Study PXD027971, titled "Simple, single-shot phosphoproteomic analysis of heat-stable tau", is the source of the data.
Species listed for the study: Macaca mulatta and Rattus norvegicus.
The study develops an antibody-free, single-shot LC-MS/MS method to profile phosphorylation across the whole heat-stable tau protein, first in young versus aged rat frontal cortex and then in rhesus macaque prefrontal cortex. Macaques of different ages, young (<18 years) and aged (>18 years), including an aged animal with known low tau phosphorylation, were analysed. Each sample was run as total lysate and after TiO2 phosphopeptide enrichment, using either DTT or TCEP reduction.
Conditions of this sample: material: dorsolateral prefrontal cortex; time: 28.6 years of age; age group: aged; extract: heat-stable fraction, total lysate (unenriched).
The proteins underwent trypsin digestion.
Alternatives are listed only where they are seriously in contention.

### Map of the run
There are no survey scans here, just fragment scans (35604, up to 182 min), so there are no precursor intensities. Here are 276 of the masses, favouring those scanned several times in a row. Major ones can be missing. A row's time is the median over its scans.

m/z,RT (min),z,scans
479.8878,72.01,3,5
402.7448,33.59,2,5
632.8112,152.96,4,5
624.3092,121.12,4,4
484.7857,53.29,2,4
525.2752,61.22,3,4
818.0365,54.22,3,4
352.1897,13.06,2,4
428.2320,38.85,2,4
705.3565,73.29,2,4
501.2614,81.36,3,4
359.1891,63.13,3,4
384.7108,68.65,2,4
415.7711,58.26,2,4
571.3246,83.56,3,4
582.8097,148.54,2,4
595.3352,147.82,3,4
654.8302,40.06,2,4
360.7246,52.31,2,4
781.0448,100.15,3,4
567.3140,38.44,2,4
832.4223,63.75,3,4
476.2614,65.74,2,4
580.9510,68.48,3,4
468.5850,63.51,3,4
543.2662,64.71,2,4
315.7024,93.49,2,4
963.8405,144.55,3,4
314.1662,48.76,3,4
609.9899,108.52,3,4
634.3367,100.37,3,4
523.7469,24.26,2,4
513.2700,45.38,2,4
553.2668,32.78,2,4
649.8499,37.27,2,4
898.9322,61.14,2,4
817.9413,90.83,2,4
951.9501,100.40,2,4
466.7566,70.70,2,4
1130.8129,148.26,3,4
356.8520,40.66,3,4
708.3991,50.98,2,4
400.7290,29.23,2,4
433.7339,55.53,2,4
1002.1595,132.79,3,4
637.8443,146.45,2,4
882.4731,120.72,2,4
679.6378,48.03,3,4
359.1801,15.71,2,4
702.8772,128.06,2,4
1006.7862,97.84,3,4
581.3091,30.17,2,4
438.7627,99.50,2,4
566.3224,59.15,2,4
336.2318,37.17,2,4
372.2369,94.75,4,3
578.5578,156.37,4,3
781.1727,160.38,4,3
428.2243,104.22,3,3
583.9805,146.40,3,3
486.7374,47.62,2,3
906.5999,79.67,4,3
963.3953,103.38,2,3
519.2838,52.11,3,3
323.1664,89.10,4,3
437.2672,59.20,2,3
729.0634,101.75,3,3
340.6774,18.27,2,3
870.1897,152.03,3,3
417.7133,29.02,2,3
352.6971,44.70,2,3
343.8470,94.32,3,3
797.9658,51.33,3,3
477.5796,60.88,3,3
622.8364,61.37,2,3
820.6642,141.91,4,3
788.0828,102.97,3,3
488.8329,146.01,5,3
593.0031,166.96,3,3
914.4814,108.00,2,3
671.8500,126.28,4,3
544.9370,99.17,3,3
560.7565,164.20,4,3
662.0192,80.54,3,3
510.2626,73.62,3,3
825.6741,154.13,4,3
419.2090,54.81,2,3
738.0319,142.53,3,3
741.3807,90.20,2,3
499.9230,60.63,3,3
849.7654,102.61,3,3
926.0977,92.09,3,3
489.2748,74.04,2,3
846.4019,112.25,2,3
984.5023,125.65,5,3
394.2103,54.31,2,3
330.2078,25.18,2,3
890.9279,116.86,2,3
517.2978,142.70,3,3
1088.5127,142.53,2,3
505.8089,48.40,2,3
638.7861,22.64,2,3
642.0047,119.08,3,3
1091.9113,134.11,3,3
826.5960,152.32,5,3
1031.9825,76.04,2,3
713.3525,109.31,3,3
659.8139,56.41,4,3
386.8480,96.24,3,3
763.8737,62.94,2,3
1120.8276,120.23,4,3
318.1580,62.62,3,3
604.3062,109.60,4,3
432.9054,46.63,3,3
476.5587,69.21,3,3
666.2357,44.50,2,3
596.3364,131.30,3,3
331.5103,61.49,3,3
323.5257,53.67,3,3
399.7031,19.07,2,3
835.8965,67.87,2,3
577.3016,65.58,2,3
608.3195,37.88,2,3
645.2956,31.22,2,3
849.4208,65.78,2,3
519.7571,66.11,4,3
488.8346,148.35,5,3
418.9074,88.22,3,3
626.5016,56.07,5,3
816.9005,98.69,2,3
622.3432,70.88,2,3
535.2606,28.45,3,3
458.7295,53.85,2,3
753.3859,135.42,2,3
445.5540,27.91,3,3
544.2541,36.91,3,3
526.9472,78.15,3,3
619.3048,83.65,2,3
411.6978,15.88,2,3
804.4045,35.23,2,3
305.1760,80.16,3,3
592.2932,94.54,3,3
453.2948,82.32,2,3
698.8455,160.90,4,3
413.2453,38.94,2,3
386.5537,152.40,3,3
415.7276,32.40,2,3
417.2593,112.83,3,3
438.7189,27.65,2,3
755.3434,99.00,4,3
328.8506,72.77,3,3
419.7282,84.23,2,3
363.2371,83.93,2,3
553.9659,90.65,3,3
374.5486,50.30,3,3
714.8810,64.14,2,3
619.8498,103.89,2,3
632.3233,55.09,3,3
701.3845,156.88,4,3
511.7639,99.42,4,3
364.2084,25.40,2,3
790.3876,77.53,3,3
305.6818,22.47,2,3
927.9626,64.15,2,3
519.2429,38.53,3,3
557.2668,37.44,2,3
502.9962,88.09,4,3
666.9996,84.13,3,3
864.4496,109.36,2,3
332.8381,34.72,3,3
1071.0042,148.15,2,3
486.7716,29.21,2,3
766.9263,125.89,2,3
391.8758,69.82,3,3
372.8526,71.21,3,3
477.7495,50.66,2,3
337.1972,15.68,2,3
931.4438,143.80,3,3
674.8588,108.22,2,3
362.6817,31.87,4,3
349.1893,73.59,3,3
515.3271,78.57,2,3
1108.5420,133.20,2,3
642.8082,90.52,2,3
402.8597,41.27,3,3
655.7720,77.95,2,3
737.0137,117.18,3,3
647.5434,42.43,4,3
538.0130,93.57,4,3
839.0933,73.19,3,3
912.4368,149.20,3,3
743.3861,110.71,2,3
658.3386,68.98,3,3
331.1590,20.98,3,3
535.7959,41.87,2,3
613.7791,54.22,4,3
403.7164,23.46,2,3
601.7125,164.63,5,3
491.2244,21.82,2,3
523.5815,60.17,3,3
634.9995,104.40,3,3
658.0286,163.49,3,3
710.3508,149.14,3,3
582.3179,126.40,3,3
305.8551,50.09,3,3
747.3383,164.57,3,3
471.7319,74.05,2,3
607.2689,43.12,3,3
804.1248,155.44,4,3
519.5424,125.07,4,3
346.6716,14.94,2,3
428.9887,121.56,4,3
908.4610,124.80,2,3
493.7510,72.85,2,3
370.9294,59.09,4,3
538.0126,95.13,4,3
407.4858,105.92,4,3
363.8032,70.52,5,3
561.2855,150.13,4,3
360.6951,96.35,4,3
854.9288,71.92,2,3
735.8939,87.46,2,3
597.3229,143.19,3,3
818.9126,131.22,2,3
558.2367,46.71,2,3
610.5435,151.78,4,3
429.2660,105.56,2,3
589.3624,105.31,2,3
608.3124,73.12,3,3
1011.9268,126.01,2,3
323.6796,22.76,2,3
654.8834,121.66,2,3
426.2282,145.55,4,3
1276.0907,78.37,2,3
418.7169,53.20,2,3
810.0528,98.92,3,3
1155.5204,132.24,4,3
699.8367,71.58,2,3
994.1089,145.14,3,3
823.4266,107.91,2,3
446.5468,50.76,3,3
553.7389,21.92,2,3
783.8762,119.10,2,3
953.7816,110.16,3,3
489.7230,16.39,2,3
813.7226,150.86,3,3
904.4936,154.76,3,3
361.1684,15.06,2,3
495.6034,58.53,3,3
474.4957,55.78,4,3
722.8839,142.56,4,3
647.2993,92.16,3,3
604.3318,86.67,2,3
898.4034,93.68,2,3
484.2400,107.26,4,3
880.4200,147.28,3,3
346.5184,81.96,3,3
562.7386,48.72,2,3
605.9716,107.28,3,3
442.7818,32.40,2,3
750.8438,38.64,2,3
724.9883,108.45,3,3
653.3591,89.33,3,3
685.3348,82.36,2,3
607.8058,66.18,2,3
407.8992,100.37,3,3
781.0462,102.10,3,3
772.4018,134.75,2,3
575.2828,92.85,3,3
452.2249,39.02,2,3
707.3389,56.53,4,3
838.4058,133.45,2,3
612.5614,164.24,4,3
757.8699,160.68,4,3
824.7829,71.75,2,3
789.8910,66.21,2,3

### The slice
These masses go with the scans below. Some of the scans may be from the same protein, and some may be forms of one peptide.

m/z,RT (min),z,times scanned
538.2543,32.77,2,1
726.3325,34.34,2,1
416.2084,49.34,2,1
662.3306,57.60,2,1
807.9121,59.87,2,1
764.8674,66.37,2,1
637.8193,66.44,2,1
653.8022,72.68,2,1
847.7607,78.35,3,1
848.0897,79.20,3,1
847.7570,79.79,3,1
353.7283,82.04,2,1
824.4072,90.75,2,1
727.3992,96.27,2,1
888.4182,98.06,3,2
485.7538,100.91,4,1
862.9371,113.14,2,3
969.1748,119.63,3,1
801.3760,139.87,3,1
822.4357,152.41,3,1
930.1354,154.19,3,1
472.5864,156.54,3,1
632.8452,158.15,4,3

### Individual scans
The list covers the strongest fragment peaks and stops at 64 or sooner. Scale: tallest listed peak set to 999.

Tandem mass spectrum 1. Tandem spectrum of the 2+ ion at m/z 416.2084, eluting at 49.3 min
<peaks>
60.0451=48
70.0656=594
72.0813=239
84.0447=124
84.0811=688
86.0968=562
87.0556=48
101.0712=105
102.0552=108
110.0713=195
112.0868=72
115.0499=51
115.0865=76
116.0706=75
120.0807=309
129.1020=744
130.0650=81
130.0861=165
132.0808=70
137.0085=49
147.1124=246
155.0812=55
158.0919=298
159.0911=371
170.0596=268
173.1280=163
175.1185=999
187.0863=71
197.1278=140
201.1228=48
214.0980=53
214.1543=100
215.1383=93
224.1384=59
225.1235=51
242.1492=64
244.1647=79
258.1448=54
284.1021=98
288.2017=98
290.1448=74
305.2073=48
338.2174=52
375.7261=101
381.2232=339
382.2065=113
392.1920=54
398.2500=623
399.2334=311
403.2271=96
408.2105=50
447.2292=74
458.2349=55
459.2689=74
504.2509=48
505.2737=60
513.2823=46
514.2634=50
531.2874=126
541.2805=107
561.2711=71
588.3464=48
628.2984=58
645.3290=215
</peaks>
Leading candidate: WNELGGR, confident, 99%
Fragment assignments: 175.1185 = y1; 531.2874 = y5; 645.3290 = y6; 158.0919 = y1-NH3; 513.2823 = y5-H2O; 514.2634 = y5-NH3; 628.2984 = y6-NH3; 284.1021 = b2-NH3; 84.0447 = imm E-H2O; 86.0968 = imm L/I; 87.0556 = imm N; 102.0552 = imm E; 112.0868 = imm R-NH3; 159.0911 = imm W

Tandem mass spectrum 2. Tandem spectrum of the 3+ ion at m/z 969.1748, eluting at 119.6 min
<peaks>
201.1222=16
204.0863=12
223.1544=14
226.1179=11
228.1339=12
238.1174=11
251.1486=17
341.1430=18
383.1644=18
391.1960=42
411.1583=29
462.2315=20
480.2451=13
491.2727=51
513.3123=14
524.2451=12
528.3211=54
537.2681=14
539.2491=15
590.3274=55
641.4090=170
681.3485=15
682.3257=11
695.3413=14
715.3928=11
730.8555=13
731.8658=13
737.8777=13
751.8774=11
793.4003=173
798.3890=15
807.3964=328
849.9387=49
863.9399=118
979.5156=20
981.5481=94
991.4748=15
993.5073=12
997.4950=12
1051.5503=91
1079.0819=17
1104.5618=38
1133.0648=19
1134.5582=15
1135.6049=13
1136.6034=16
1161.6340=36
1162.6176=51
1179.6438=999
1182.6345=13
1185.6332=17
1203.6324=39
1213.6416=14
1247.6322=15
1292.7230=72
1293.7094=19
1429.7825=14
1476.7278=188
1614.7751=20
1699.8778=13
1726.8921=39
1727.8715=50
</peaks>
Leading candidate: (pyro)-QLPSAGPDKNLVTGDHIPTPQDLPQRK, confident, 99%
Fragment assignments: 528.3211 = y4; 641.4090 = y5; 981.5481 = y8; 491.2727 = y8++; 1179.6438 = y10; 590.3274 = y10++; 1292.7230 = y11; 1429.7825 = y12; 715.3928 = y12++; 1079.0819 = y19++; 1136.6034 = y20++; 1213.6416 = y22++; 480.2451 = b5; 537.2681 = b6; 991.4748 = b10; 1104.5618 = b11; 1203.6324 = b12; 681.3485 = b14++; 1476.7278 = b15; 807.3964 = b16++; 1726.8921 = b17; 863.9399 = b17++; 1133.0648 = b22++; 1161.6340 = y10-H2O; 1162.6176 = y10-NH3; 391.1960 = b4-H2O; 462.2315 = b5-H2O; 1185.6332 = b12-H2O; 798.3890 = b16-H2O++; 201.1222 = int. VT; 223.1544 = int. HI-CO; 226.1179 = int. PQ; 228.1339 = int. NL; 251.1486 = int. HI; 341.1430 = int. PQD; 411.1583 = int. TGDH

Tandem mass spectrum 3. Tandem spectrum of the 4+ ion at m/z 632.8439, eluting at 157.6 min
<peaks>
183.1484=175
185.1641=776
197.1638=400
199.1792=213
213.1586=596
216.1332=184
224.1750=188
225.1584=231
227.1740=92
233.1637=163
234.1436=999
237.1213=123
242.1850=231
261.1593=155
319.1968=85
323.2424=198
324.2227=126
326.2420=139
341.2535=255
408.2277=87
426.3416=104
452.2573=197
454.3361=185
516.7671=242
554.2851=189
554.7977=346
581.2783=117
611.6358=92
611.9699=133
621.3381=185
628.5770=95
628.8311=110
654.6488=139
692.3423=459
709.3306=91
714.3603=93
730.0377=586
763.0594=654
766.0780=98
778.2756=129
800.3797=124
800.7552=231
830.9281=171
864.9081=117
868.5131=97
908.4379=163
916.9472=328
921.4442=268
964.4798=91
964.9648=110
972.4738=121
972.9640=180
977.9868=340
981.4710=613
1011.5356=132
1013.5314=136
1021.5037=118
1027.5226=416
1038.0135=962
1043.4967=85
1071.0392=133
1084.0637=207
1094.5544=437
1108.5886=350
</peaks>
Leading candidate: unassigned

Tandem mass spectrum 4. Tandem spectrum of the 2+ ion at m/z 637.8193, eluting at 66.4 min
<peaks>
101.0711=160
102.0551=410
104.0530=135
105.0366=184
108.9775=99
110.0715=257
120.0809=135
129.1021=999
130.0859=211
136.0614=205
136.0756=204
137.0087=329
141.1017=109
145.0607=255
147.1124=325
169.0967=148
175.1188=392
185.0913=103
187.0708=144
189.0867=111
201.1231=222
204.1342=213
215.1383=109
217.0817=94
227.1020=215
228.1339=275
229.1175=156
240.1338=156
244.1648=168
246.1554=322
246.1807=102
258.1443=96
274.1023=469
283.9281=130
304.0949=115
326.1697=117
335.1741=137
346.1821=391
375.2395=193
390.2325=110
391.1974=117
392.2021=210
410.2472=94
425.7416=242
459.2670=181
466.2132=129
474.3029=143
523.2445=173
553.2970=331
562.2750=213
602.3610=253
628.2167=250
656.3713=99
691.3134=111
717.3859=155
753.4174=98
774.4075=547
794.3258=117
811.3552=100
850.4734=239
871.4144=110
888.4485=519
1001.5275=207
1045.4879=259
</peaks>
Leading candidate: SGELNGDQVSLR, confident, 99%
Fragment assignments: 175.1188 = y1; 474.3029 = y4; 602.3610 = y5; 717.3859 = y6; 774.4075 = y7; 888.4485 = y8; 1001.5275 = y9; 145.0607 = b2; 274.1023 = b3; 871.4144 = y8-NH3; 101.0711 = imm Q; 102.0551 = imm E

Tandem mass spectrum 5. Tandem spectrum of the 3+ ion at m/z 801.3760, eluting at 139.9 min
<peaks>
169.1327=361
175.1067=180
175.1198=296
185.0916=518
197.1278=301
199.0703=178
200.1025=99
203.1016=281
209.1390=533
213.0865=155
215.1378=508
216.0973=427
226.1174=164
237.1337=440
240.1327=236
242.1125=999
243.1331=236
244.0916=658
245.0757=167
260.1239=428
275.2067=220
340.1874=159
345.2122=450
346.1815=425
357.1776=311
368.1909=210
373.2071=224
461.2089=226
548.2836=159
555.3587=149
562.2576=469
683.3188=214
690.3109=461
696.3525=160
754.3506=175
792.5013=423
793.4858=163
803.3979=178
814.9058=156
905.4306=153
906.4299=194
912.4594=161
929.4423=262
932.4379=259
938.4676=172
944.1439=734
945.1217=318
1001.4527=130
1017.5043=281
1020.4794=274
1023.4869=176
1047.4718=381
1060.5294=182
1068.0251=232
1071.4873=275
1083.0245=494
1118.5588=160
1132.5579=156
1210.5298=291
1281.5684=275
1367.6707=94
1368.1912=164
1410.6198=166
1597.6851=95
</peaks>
Leading candidate: ELPVPAAQWEAYDELQTDGNR, probable, 90%
Fragment assignments: 175.1198 = y1; 346.1815 = y3; 461.2089 = y4; 562.2576 = y5; 690.3109 = y6; 803.3979 = y7; 932.4379 = y8; 1047.4718 = y9; 1210.5298 = y10; 1281.5684 = y11; 1410.6198 = y12; 243.1331 = b2; 340.1874 = b3; 1071.4873 = y19-H2O++; 215.1378 = a2; 240.1327 = int. PAA; 368.1909 = int. PAAQ

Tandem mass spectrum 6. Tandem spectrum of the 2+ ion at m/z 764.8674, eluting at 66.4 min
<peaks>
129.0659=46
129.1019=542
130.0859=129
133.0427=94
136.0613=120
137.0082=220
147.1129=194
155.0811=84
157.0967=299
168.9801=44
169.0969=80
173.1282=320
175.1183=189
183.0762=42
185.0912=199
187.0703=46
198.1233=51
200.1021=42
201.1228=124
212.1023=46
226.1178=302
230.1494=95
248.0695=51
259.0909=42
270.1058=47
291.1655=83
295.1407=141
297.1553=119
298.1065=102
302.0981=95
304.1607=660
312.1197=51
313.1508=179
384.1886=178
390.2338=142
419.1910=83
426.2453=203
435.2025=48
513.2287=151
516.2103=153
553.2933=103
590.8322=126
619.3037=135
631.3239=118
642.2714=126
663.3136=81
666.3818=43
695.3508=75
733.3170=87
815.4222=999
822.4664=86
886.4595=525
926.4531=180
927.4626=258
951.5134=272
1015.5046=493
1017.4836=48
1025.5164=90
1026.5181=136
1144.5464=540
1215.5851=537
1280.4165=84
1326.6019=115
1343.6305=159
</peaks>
Leading candidate: unidentified

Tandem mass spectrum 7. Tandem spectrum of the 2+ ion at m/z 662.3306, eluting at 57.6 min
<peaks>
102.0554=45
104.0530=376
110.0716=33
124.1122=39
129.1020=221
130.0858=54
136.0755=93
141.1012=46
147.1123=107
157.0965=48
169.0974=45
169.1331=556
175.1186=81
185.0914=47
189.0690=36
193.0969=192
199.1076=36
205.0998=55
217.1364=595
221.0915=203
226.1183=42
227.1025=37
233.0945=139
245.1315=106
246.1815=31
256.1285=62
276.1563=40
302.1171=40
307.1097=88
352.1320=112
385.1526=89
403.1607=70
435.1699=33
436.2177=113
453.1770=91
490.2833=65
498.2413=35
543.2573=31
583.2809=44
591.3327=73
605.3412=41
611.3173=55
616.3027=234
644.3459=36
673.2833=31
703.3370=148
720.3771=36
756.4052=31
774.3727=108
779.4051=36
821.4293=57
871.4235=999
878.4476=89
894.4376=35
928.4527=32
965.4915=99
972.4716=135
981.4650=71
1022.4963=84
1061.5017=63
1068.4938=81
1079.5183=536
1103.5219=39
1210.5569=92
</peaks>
Leading candidate: IMGGSGTETTLEK, probable, 90%
Fragment assignments: 147.1123 = y1; 276.1563 = y2; 490.2833 = y4; 591.3327 = y5; 720.3771 = y6; 821.4293 = y7; 878.4476 = y8; 1022.4963 = y10; 1079.5183 = y11; 1210.5569 = y12; 245.1315 = b2; 129.1020 = y1-H2O; 130.0858 = y1-NH3; 1061.5017 = y11-H2O; 217.1364 = a2; 102.0554 = imm E; 104.0530 = imm M
Probably co-isolated: GYMTPASPAGSER, charge 2, m/z 662.30; its peaks: 175.1186 = y1; 221.0915 = b2; 352.1320 = b3; 453.1770 = b4; 616.3027 = y6; 703.3370 = y7; 774.3727 = y8; 871.4235 = y9; 972.4716 = y10

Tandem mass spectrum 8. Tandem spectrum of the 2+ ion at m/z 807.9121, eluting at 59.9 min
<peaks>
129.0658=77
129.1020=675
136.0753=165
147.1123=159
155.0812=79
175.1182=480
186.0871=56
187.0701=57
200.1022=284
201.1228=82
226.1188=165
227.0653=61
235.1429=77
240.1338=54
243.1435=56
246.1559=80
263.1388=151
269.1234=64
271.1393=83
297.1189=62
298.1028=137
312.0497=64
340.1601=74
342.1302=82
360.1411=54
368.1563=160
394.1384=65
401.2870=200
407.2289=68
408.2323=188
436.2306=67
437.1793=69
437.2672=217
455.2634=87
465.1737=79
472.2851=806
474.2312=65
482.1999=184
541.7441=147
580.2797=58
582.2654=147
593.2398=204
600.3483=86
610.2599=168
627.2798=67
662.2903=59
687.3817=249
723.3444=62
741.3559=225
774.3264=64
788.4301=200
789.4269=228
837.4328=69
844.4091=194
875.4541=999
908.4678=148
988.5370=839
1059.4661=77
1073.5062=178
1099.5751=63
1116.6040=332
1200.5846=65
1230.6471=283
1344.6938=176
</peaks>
Leading candidate: AGAANNQLSTSQPSLR, confident, 99%
Fragment assignments: 175.1182 = y1; 472.2851 = y4; 600.3483 = y5; 687.3817 = y6; 788.4301 = y7; 875.4541 = y8; 988.5370 = y9; 1116.6040 = y10; 1230.6471 = y11; 1344.6938 = y12; 129.0658 = b2; 200.1022 = b3; 271.1393 = b4; 627.2798 = b7; 455.2634 = y4-NH3; 1099.5751 = y10-NH3; 368.1563 = b5-NH3; 482.1999 = b6-NH3; 610.2599 = b7-NH3; 723.3444 = b8-NH3; 243.1435 = a4; 186.0871 = int. AN; 201.1228 = int. LS; 226.1188 = int. QP

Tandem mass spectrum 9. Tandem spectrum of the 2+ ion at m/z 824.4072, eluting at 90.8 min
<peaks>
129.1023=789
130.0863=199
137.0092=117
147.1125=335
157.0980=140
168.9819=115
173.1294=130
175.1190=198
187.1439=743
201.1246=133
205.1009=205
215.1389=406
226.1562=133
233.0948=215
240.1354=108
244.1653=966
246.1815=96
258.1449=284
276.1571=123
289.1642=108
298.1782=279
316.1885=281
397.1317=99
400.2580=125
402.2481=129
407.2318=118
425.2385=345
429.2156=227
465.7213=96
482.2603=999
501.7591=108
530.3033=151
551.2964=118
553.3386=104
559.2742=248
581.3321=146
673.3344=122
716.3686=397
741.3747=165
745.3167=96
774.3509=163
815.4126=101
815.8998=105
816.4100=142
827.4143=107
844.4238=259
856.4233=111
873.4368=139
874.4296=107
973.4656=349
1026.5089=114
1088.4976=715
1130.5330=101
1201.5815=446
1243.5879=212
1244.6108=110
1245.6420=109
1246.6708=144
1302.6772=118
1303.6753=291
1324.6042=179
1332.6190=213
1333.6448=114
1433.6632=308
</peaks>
Leading candidate: TITMLDEQGEQLNR, confident, 99%
Fragment assignments: 175.1190 = y1; 289.1642 = y2; 402.2481 = y3; 530.3033 = y4; 716.3686 = y6; 844.4238 = y7; 973.4656 = y8; 1088.4976 = y9; 1201.5815 = y10; 1332.6190 = y11; 1433.6632 = y12; 215.1389 = b2; 316.1885 = b3; 298.1782 = b3-H2O; 429.2156 = b4-H2O; 187.1439 = a2; 815.8998 = parent-NH3++

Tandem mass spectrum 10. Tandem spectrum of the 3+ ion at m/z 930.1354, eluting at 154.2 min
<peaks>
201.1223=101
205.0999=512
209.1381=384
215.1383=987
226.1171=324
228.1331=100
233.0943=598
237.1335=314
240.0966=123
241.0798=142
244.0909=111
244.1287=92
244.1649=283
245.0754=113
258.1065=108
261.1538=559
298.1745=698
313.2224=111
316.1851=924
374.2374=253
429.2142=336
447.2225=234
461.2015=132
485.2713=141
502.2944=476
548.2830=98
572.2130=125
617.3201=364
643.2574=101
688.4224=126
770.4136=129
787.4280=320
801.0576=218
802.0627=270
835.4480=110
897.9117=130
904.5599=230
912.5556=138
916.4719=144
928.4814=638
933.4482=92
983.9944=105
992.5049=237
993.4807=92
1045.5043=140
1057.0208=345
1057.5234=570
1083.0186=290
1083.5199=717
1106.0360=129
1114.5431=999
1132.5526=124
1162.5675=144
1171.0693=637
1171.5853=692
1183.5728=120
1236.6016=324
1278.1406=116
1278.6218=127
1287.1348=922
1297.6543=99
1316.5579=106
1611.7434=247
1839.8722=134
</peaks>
Leading candidate: TITMLDEQGEQLNRIEEGLDQINK with an M+1 precursor, confident, 99%
Fragment assignments: 261.1538 = y2; 374.2374 = y3; 502.2944 = y4; 617.3201 = y5; 787.4280 = y7; 916.4719 = y8; 1045.5043 = y9; 835.4480 = y14++; 928.4814 = y16++; 992.5049 = y17++; 1057.0208 = y18++; 1114.5431 = y19++; 1171.0693 = y20++; 1236.6016 = y21++; 1287.1348 = y22++; 215.1383 = b2; 316.1851 = b3; 447.2225 = b4; 244.1287 = y2-NH3; 485.2713 = y4-NH3; 770.4136 = y7-NH3; 1297.6543 = y11-NH3; 983.9944 = y17-NH3++; 1106.0360 = y19-NH3++; 1162.5675 = y20-NH3++; 1278.1406 = y22-H2O++; 1278.6218 = y22-NH3++; 298.1745 = b3-H2O; 429.2142 = b4-H2O; 205.0999 = int. TM-CO; 228.1331 = int. LN; 233.0943 = int. TM; 240.0966 = int. EQ-H2O; 244.0909 = int. DQ; 245.0754 = int. DE; 258.1065 = int. EQ; 461.2015 = int. TMLD; 1057.5234 = y18++ 13C

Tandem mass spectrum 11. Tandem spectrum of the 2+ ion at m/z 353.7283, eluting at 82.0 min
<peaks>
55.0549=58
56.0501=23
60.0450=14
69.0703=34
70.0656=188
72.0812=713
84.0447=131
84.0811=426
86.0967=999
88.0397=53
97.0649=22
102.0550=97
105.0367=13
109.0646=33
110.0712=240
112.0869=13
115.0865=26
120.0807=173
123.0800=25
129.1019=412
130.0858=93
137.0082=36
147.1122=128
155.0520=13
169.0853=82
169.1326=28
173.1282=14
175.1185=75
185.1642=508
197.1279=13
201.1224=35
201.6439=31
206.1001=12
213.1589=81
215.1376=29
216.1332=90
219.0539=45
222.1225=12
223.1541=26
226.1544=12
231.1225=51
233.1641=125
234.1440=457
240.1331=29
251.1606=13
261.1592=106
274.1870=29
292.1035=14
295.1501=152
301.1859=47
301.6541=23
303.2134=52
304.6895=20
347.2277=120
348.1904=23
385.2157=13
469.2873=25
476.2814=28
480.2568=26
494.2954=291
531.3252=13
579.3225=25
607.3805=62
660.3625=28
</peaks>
Leading candidate: unassigned

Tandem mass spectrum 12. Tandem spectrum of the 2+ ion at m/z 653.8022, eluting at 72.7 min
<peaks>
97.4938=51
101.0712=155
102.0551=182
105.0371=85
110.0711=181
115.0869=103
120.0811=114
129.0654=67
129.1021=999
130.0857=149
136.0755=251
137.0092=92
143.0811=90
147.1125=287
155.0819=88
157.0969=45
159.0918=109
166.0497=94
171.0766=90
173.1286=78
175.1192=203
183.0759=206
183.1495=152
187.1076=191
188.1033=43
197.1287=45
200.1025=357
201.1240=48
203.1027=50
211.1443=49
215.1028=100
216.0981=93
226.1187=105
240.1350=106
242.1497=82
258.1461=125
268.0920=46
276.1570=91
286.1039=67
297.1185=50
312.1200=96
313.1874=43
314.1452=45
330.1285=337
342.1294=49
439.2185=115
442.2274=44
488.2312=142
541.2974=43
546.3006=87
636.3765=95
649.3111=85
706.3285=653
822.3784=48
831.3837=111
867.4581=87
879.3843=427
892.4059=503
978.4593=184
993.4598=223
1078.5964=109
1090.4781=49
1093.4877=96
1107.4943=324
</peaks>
Leading candidate: AQNTWGCGNSLR, confident, 99%
Fragment assignments: 175.1192 = y1; 546.3006 = y5; 649.3111 = y6; 706.3285 = y7; 892.4059 = y8; 993.4598 = y9; 1107.4943 = y10; 200.1025 = b2; 314.1452 = b3; 488.2312 = y9-H2O++; 1090.4781 = y10-NH3; 183.0759 = b2-NH3; 297.1185 = b3-NH3; 101.0712 = imm Q; 159.0918 = imm W

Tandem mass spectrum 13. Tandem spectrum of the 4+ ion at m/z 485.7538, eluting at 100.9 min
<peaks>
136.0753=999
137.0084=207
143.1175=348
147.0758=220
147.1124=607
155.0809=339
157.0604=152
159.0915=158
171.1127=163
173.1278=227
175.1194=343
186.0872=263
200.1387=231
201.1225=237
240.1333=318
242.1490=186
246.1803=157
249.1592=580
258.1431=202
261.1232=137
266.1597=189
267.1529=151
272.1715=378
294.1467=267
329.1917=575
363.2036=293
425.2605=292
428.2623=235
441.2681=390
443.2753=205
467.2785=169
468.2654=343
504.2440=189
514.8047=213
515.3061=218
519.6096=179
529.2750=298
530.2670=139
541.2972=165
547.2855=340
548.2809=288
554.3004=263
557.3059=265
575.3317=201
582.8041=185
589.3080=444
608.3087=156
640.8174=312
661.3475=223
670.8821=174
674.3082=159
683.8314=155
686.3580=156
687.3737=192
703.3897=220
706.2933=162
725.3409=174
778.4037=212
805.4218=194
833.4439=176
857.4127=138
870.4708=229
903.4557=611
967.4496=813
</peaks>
Leading candidate: AKYPSLGQKPGGSDFLM(ox)K, confident, 99%
Fragment assignments: 147.1124 = y1; 294.1467 = y2; 554.3004 = y4; 967.4496 = y9; 548.2809 = y10++; 640.8174 = y12++; 200.1387 = b2; 363.2036 = b3; 547.2855 = b5; 903.4557 = y9-CH4SO; 529.2750 = b5-H2O; 530.2670 = b5-NH3; 240.1333 = int. SLG-H2O; 258.1431 = int. SLG; 136.0753 = imm Y

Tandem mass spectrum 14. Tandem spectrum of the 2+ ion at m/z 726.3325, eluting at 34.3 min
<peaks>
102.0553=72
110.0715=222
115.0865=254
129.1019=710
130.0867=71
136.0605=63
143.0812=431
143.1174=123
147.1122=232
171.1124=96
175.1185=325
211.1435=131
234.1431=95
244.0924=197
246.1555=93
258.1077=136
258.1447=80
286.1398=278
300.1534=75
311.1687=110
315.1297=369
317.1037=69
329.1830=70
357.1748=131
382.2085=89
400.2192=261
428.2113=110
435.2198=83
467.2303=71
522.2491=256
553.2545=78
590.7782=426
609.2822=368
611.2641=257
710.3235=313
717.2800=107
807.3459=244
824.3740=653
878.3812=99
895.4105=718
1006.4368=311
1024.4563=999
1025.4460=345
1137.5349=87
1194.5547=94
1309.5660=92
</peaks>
Leading candidate: AAN(deam)GLEANTSSSNSK, confident, 99%
Fragment assignments: 147.1122 = y1; 234.1431 = y2; 435.2198 = y4; 522.2491 = y5; 609.2822 = y6; 710.3235 = y7; 824.3740 = y8; 895.4105 = y9; 1024.4563 = y10; 1137.5349 = y11; 1194.5547 = y12; 1309.5660 = y13; 143.0812 = b2; 258.1077 = b3; 315.1297 = b4; 428.2113 = b5; 129.1019 = y1-H2O; 130.0867 = y1-NH3; 807.3459 = y8-NH3; 878.3812 = y9-NH3; 1006.4368 = y10-H2O; 611.2641 = b7-NH3; 115.0865 = a2; 400.2192 = a5; 143.1174 = int. GL-CO; 171.1124 = int. GL; 244.0924 = int. AN(deam)G; 286.1398 = int. N(deam)GL; 300.1534 = int. GLE; 357.1748 = int. AN(deam)GL; 102.0553 = imm E

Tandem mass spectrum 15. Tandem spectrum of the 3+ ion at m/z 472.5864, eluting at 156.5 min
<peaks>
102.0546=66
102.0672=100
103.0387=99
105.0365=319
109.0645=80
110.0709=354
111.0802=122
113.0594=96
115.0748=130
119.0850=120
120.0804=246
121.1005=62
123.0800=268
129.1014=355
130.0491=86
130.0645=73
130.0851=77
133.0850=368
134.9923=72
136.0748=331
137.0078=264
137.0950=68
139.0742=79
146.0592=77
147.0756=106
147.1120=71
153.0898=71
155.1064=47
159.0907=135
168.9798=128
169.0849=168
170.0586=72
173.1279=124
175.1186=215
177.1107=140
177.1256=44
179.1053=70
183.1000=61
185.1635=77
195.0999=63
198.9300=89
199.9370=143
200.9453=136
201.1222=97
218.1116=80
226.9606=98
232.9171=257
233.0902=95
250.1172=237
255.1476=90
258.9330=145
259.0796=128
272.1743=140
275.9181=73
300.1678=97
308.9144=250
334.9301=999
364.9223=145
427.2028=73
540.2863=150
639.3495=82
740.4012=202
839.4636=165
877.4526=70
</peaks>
Leading candidate: NYWLVTVLHDR, confident, 99%
Fragment assignments: 175.1186 = y1; 427.2028 = y3; 540.2863 = y4; 639.3495 = y5; 740.4012 = y6; 839.4636 = y7; 250.1172 = a2; 110.0709 = imm H; 136.0748 = imm Y; 159.0907 = imm W

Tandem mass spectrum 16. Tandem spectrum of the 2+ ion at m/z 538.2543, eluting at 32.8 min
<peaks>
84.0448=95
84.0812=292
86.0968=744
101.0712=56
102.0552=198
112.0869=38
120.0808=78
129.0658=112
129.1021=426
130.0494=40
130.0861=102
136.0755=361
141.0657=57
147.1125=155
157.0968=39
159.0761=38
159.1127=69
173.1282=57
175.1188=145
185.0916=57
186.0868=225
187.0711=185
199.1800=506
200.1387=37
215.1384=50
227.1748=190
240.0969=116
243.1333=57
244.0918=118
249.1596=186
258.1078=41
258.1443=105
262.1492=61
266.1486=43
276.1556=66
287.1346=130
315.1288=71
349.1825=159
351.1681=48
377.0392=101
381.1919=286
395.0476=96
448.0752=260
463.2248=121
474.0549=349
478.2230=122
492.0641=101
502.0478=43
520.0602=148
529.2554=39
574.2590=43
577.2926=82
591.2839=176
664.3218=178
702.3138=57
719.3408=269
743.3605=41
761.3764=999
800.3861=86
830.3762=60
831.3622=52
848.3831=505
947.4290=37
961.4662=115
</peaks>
Leading candidate: AGGEPSVESSR, confident, 99%
Fragment assignments: 175.1188 = y1; 262.1492 = y2; 349.1825 = y3; 478.2230 = y4; 577.2926 = y5; 664.3218 = y6; 761.3764 = y7; 381.1919 = y7++; 947.4290 = y9; 129.0658 = b2; 186.0868 = b3; 315.1288 = b4; 743.3605 = y7-H2O; 101.0712 = a2; 287.1346 = a4; 244.0918 = int. GGE; 84.0448 = imm E-H2O; 102.0552 = imm E; 112.0869 = imm R-NH3

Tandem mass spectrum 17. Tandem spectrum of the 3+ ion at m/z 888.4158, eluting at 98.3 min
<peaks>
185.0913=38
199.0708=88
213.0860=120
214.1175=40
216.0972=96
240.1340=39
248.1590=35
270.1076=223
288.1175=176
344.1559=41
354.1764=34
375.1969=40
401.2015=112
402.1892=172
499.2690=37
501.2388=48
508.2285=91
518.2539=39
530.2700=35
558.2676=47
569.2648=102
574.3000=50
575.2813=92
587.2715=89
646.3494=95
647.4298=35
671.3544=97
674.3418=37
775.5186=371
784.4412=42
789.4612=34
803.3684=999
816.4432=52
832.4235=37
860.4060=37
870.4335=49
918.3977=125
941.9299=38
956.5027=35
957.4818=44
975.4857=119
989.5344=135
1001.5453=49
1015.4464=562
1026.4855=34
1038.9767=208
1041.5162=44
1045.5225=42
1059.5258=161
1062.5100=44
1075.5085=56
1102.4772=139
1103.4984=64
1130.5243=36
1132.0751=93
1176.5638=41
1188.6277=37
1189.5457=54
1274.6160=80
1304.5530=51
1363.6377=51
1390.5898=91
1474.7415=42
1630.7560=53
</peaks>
Leading candidate: TASQQAPPHIELSNSSPDPMAEAER, probable, 90%
Fragment assignments: 375.1969 = y3; 575.2813 = y5; 803.3684 = y7; 402.1892 = y7++; 918.3977 = y8; 1015.4464 = y9; 508.2285 = y9++; 1102.4772 = y10; 1390.5898 = y13; 941.9299 = y17++; 1038.9767 = y19++; 587.2715 = b6; 1474.7415 = b14; 569.2648 = b6-H2O; 1630.7560 = b16-H2O; 185.0913 = int. SP; 213.0860 = int. PD; 216.0972 = int. SQ; 344.1559 = int. SQQ; 574.3000 = int. PPHIE

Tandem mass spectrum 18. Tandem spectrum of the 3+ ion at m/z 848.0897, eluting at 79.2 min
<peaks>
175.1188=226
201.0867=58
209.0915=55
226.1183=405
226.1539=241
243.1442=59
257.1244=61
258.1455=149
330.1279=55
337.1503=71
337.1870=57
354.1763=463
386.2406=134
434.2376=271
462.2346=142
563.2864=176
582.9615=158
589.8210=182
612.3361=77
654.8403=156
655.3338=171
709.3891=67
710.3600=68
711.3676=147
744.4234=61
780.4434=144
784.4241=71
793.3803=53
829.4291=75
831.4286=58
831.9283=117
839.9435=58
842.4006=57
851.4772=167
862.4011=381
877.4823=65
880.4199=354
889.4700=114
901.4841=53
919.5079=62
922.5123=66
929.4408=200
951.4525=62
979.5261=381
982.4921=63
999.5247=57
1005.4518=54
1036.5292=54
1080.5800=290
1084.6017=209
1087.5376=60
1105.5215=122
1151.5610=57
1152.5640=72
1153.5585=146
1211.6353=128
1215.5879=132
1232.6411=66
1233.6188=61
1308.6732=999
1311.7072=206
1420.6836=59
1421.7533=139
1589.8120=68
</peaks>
Leading candidate: QPGPVTN(deam)GQPQQPMTGAASGGYIKR with an M+1 precursor, likely, 80%; else QPGPVTNGQ(deam)PQQPMTGAASGGYIKR with an M+1 precursor, unlikely, 5%; else another sequence or form, unlikely, 15%
Fragment assignments (top candidate): 175.1188 = y1; 780.4434 = y7; 851.4772 = y8; 922.5123 = y9; 979.5261 = y10; 1080.5800 = y11; 1211.6353 = y12; 1308.6732 = y13; 654.8403 = y13++; 831.4286 = y16++; 226.1183 = b2; 880.4199 = b9; 1105.5215 = b11; 710.3600 = y14-NH3++; 209.0915 = b2-NH3; 462.2346 = b5-NH3; 563.2864 = b6-NH3; 862.4011 = b9-H2O; 1087.5376 = b11-H2O; 1215.5879 = b12-H2O; 257.1244 = int. QQ; 354.1763 = int. QPQ; 831.9283 = y16++ 13C

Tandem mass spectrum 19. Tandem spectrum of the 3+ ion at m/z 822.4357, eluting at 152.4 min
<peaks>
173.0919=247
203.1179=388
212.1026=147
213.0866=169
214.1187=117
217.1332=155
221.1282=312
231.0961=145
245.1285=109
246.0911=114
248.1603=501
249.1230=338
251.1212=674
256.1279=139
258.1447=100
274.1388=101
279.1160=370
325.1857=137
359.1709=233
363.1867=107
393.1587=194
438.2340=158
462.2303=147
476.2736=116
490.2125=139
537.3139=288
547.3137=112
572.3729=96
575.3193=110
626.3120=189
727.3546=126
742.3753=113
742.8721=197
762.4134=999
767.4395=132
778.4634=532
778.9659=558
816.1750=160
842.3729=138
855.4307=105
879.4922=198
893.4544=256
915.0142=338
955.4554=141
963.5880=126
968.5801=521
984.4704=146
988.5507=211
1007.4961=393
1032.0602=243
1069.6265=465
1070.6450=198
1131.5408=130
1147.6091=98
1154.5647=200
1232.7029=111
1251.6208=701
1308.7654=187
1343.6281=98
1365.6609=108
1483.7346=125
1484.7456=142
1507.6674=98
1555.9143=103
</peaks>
Leading candidate: TATESFASDPILYRPVAVALDTK, confident, 99%
Fragment assignments: 248.1603 = y2; 363.1867 = y3; 476.2736 = y4; 547.3137 = y5; 1069.6265 = y10; 1232.7029 = y11; 1555.9143 = y14; 778.4634 = y14++; 879.4922 = y16++; 915.0142 = y17++; 988.5507 = y18++; 1032.0602 = y19++; 173.0919 = b2; 274.1388 = b3; 490.2125 = b5; 256.1279 = b3-H2O; 778.9659 = y14++ 13C
Probably co-isolated: FMNPFNMPNLYQK, charge 2, m/z 822.39; its peaks: 279.1160 = b2; 393.1587 = b3; 438.2340 = y3; 762.4134 = y6; 893.4544 = y7; 1007.4961 = y8; 1154.5647 = y9; 1251.6208 = y10; 1365.6609 = y11

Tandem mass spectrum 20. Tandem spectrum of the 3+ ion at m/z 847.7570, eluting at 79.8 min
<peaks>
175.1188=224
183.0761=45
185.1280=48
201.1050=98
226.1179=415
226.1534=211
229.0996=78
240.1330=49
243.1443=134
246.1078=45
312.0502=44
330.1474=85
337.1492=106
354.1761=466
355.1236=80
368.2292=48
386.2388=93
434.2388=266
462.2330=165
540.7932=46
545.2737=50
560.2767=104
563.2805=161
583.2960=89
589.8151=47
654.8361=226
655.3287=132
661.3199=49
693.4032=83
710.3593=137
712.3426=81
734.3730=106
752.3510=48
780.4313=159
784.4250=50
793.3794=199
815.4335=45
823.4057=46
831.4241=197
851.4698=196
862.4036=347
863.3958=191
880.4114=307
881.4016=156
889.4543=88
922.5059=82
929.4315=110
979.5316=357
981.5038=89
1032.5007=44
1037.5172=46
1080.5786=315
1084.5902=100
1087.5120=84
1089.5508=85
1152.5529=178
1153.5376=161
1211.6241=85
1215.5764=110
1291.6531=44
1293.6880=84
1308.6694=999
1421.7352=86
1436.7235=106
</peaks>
Leading candidate: QPGPVTN(deam)GQPQQPMTGAASGGYIKR, probable, 85%; else another sequence or form, unlikely, 15%
Fragment assignments: 175.1188 = y1; 693.4032 = y6; 780.4313 = y7; 851.4698 = y8; 922.5059 = y9; 979.5316 = y10; 1080.5786 = y11; 540.7932 = y11++; 1211.6241 = y12; 1308.6694 = y13; 654.8361 = y13++; 1436.7235 = y14; 831.4241 = y16++; 226.1179 = b2; 752.3510 = b8; 880.4114 = b9; 1291.6531 = y13-NH3; 710.3593 = y14-NH3++; 462.2330 = b5-NH3; 563.2805 = b6-NH3; 862.4036 = b9-H2O; 863.3958 = b9-NH3; 1087.5120 = b11-H2O; 1215.5764 = b12-H2O; 201.1050 = int. PM-CO; 229.0996 = int. PM; 330.1474 = int. PMT; 354.1761 = int. QPQ

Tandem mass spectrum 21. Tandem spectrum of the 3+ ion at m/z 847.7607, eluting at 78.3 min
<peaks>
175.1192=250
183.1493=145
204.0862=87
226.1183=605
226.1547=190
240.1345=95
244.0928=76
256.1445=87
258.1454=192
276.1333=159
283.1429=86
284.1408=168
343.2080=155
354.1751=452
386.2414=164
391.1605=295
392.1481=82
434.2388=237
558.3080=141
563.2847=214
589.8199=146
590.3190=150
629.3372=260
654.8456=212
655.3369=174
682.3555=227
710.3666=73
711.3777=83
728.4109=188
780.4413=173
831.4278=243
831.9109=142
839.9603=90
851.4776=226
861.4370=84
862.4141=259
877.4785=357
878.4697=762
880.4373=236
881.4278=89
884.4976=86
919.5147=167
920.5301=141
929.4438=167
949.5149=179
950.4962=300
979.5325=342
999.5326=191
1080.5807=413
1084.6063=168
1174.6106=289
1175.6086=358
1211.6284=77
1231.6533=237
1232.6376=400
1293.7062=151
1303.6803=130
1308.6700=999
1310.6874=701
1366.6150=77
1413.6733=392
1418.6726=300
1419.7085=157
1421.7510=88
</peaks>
Leading candidate: QPGPVTNGQPQQPMTGAASGGYIKR with an M+1 precursor, probable, 85%; else another sequence or form, unlikely, 15%
Fragment assignments: 175.1192 = y1; 780.4413 = y7; 851.4776 = y8; 979.5325 = y10; 1080.5807 = y11; 1211.6284 = y12; 1308.6700 = y13; 654.8456 = y13++; 831.4278 = y16++; 226.1183 = b2; 283.1429 = b3; 1419.7085 = y14-NH3; 710.3666 = y14-NH3++; 563.2847 = b6-NH3; 861.4370 = b9-H2O; 862.4141 = b9-NH3

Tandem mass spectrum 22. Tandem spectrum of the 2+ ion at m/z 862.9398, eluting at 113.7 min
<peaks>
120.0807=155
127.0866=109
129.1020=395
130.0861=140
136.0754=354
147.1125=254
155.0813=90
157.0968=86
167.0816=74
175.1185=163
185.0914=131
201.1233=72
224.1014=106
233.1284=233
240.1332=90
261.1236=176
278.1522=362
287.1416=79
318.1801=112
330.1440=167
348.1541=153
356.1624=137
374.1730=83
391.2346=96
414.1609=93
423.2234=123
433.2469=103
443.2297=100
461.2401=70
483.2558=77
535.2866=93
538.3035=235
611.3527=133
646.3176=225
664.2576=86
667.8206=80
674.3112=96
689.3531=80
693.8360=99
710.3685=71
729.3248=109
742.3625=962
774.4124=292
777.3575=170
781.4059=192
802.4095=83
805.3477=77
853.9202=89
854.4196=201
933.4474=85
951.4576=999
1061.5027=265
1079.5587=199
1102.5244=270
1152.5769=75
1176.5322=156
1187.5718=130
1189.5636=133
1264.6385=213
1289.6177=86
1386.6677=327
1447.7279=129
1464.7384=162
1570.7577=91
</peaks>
Leading candidate: YPSLGQKPGGSDFLMK, confident, 99%
Fragment assignments: 147.1125 = y1; 278.1522 = y2; 391.2346 = y3; 538.3035 = y4; 854.4196 = y8; 951.4576 = y9; 1079.5587 = y10; 1264.6385 = y12; 689.3531 = y13++; 1464.7384 = y14; 781.4059 = y15++; 261.1236 = b2; 348.1541 = b3; 461.2401 = b4; 646.3176 = b6; 774.4124 = b7; 1187.5718 = b12; 667.8206 = b13++; 1447.7279 = b14; 129.1020 = y1-H2O; 130.0861 = y1-NH3; 933.4474 = y9-H2O; 330.1440 = b3-H2O; 443.2297 = b4-H2O; 233.1284 = a2; 433.2469 = a4; 853.9202 = parent-H2O++; 127.0866 = int. PG-CO; 155.0813 = int. PG; 157.0968 = int. PS-CO; 167.0816 = int. PS-H2O; 185.0914 = int. PS; 201.1233 = int. SL; 414.1609 = int. PGGSD; 483.2558 = int. PSLGQ; 611.3527 = int. PSLGQK; 120.0807 = imm F; 136.0754 = imm Y

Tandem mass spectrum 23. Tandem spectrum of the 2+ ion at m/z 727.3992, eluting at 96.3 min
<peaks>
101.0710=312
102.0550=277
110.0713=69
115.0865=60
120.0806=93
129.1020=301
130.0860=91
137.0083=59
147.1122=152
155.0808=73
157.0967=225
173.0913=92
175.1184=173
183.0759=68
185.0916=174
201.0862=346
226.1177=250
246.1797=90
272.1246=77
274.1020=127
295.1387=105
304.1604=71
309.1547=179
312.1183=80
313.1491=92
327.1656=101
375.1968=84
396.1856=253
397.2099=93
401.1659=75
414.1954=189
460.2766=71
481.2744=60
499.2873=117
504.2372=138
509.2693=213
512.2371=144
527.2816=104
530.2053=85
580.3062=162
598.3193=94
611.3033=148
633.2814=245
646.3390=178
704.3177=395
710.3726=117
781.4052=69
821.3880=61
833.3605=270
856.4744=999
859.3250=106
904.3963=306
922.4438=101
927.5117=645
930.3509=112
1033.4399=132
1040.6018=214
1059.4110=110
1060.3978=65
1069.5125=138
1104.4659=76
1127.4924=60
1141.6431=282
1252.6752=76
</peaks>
Leading candidate: SPQTLAPIGEDVVK, confident, 99%
Fragment assignments: 147.1122 = y1; 246.1797 = y2; 460.2766 = y4; 646.3390 = y6; 856.4744 = y8; 927.5117 = y9; 1040.6018 = y10; 1141.6431 = y11; 185.0916 = b2; 313.1491 = b3; 414.1954 = b4; 527.2816 = b5; 598.3193 = b6; 129.1020 = y1-H2O; 130.0860 = y1-NH3; 1252.6752 = y12-NH3; 295.1387 = b3-H2O; 396.1856 = b4-H2O; 509.2693 = b5-H2O; 580.3062 = b6-H2O; 157.0967 = a2; 499.2873 = a5; 226.1177 = int. PQ; 309.1547 = int. PQT-H2O; 327.1656 = int. PQT; 397.2099 = int. PIGE; 401.1659 = int. GEDV; 512.2371 = int. PIGED; 611.3033 = int. PIGEDV; 101.0710 = imm Q; 102.0550 = imm E

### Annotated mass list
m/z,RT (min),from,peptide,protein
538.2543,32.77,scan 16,AGGEPSVESSR,DPYSL2
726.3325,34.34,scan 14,AAN(deam)GLEANTSSSNSK,Leucine zipper protein 1 (G7MHG4)
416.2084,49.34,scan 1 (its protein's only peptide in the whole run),WNELGGR,Fig4 (rests on one peptide)
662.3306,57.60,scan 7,IMGGSGTETTLEK,Leucine zipper protein 1 (G7MHG4)
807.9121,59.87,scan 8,AGAANNQLSTSQPSLR,C11H12orf43
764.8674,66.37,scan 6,unlabelled,-
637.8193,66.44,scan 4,SGELNGDQVSLR,C11H12orf43
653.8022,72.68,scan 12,AQNTWGCGNSLR,LMNA
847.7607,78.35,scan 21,QPGPVTNGQPQQPMTGAASGGYIKR with an M+1 precursor,Synaptosomal-associated protein (A0A8J8Y055)
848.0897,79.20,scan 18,QPGPVTN(deam)GQPQQPMTGAASGGYIKR with an M+1 precursor (uncertain),Synaptosomal-associated protein (A0A8J8Y055)
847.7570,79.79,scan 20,QPGPVTN(deam)GQPQQPMTGAASGGYIKR,Synaptosomal-associated protein (A0A8J8Y055)
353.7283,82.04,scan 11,unlabelled,-
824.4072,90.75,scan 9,TITMLDEQGEQLNR,Synaptosomal-associated protein (A0A8J8Y055)
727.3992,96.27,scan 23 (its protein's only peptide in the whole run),SPQTLAPIGEDVVK,SYMPK (rests on one peptide)
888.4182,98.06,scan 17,TASQQAPPHIELSNSSPDPMAEAER,PALM2AKAP2
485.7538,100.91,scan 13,AKYPSLGQKPGGSDFLM(ox)K,ENSA
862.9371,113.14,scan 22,YPSLGQKPGGSDFLMK,ENSA
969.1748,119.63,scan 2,(pyro)-QLPSAGPDKNLVTGDHIPTPQDLPQRK,ENSA
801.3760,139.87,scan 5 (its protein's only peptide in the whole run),ELPVPAAQWEAYDELQTDGNR,BID (rests on one peptide)
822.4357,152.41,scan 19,TATESFASDPILYRPVAVALDTK,Pyruvate kinase (G7MLZ4)
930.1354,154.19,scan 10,TITMLDEQGEQLNRIEEGLDQINK with an M+1 precursor,Synaptosomal-associated protein (A0A8J8Y055)
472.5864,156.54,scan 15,NYWLVTVLHDR,PrdX deacylase domain-containing protein 1 (F6QKH0)
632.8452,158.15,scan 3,unlabelled,-

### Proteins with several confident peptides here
- Scans 2, 13 and 22: 3 peptides of Alpha-endosulfine (ENSA, A0A1D5QWW1). These scans cover residues 39-56 and 81-107 of its 159 residues.
- Scans 4 and 8: 2 peptides of Protein CUSTOS (C11H12orf43, A0A1D5QUH0). These scans cover residues 48-63 and 256-267 of its 298 residues.
- Scans 7 and 14: 2 peptides of Leucine zipper protein 1 (EGK_00358, G7MHG4). These scans cover residues 584-598 and 768-780 of its 1076 residues.
- Scans 9, 10, 18, 20 and 21: 3 peptides of Synaptosomal-associated protein (EGK_17405, A0A8J8Y055). These scans cover residues 41-64 and 118-142 of its 211 residues.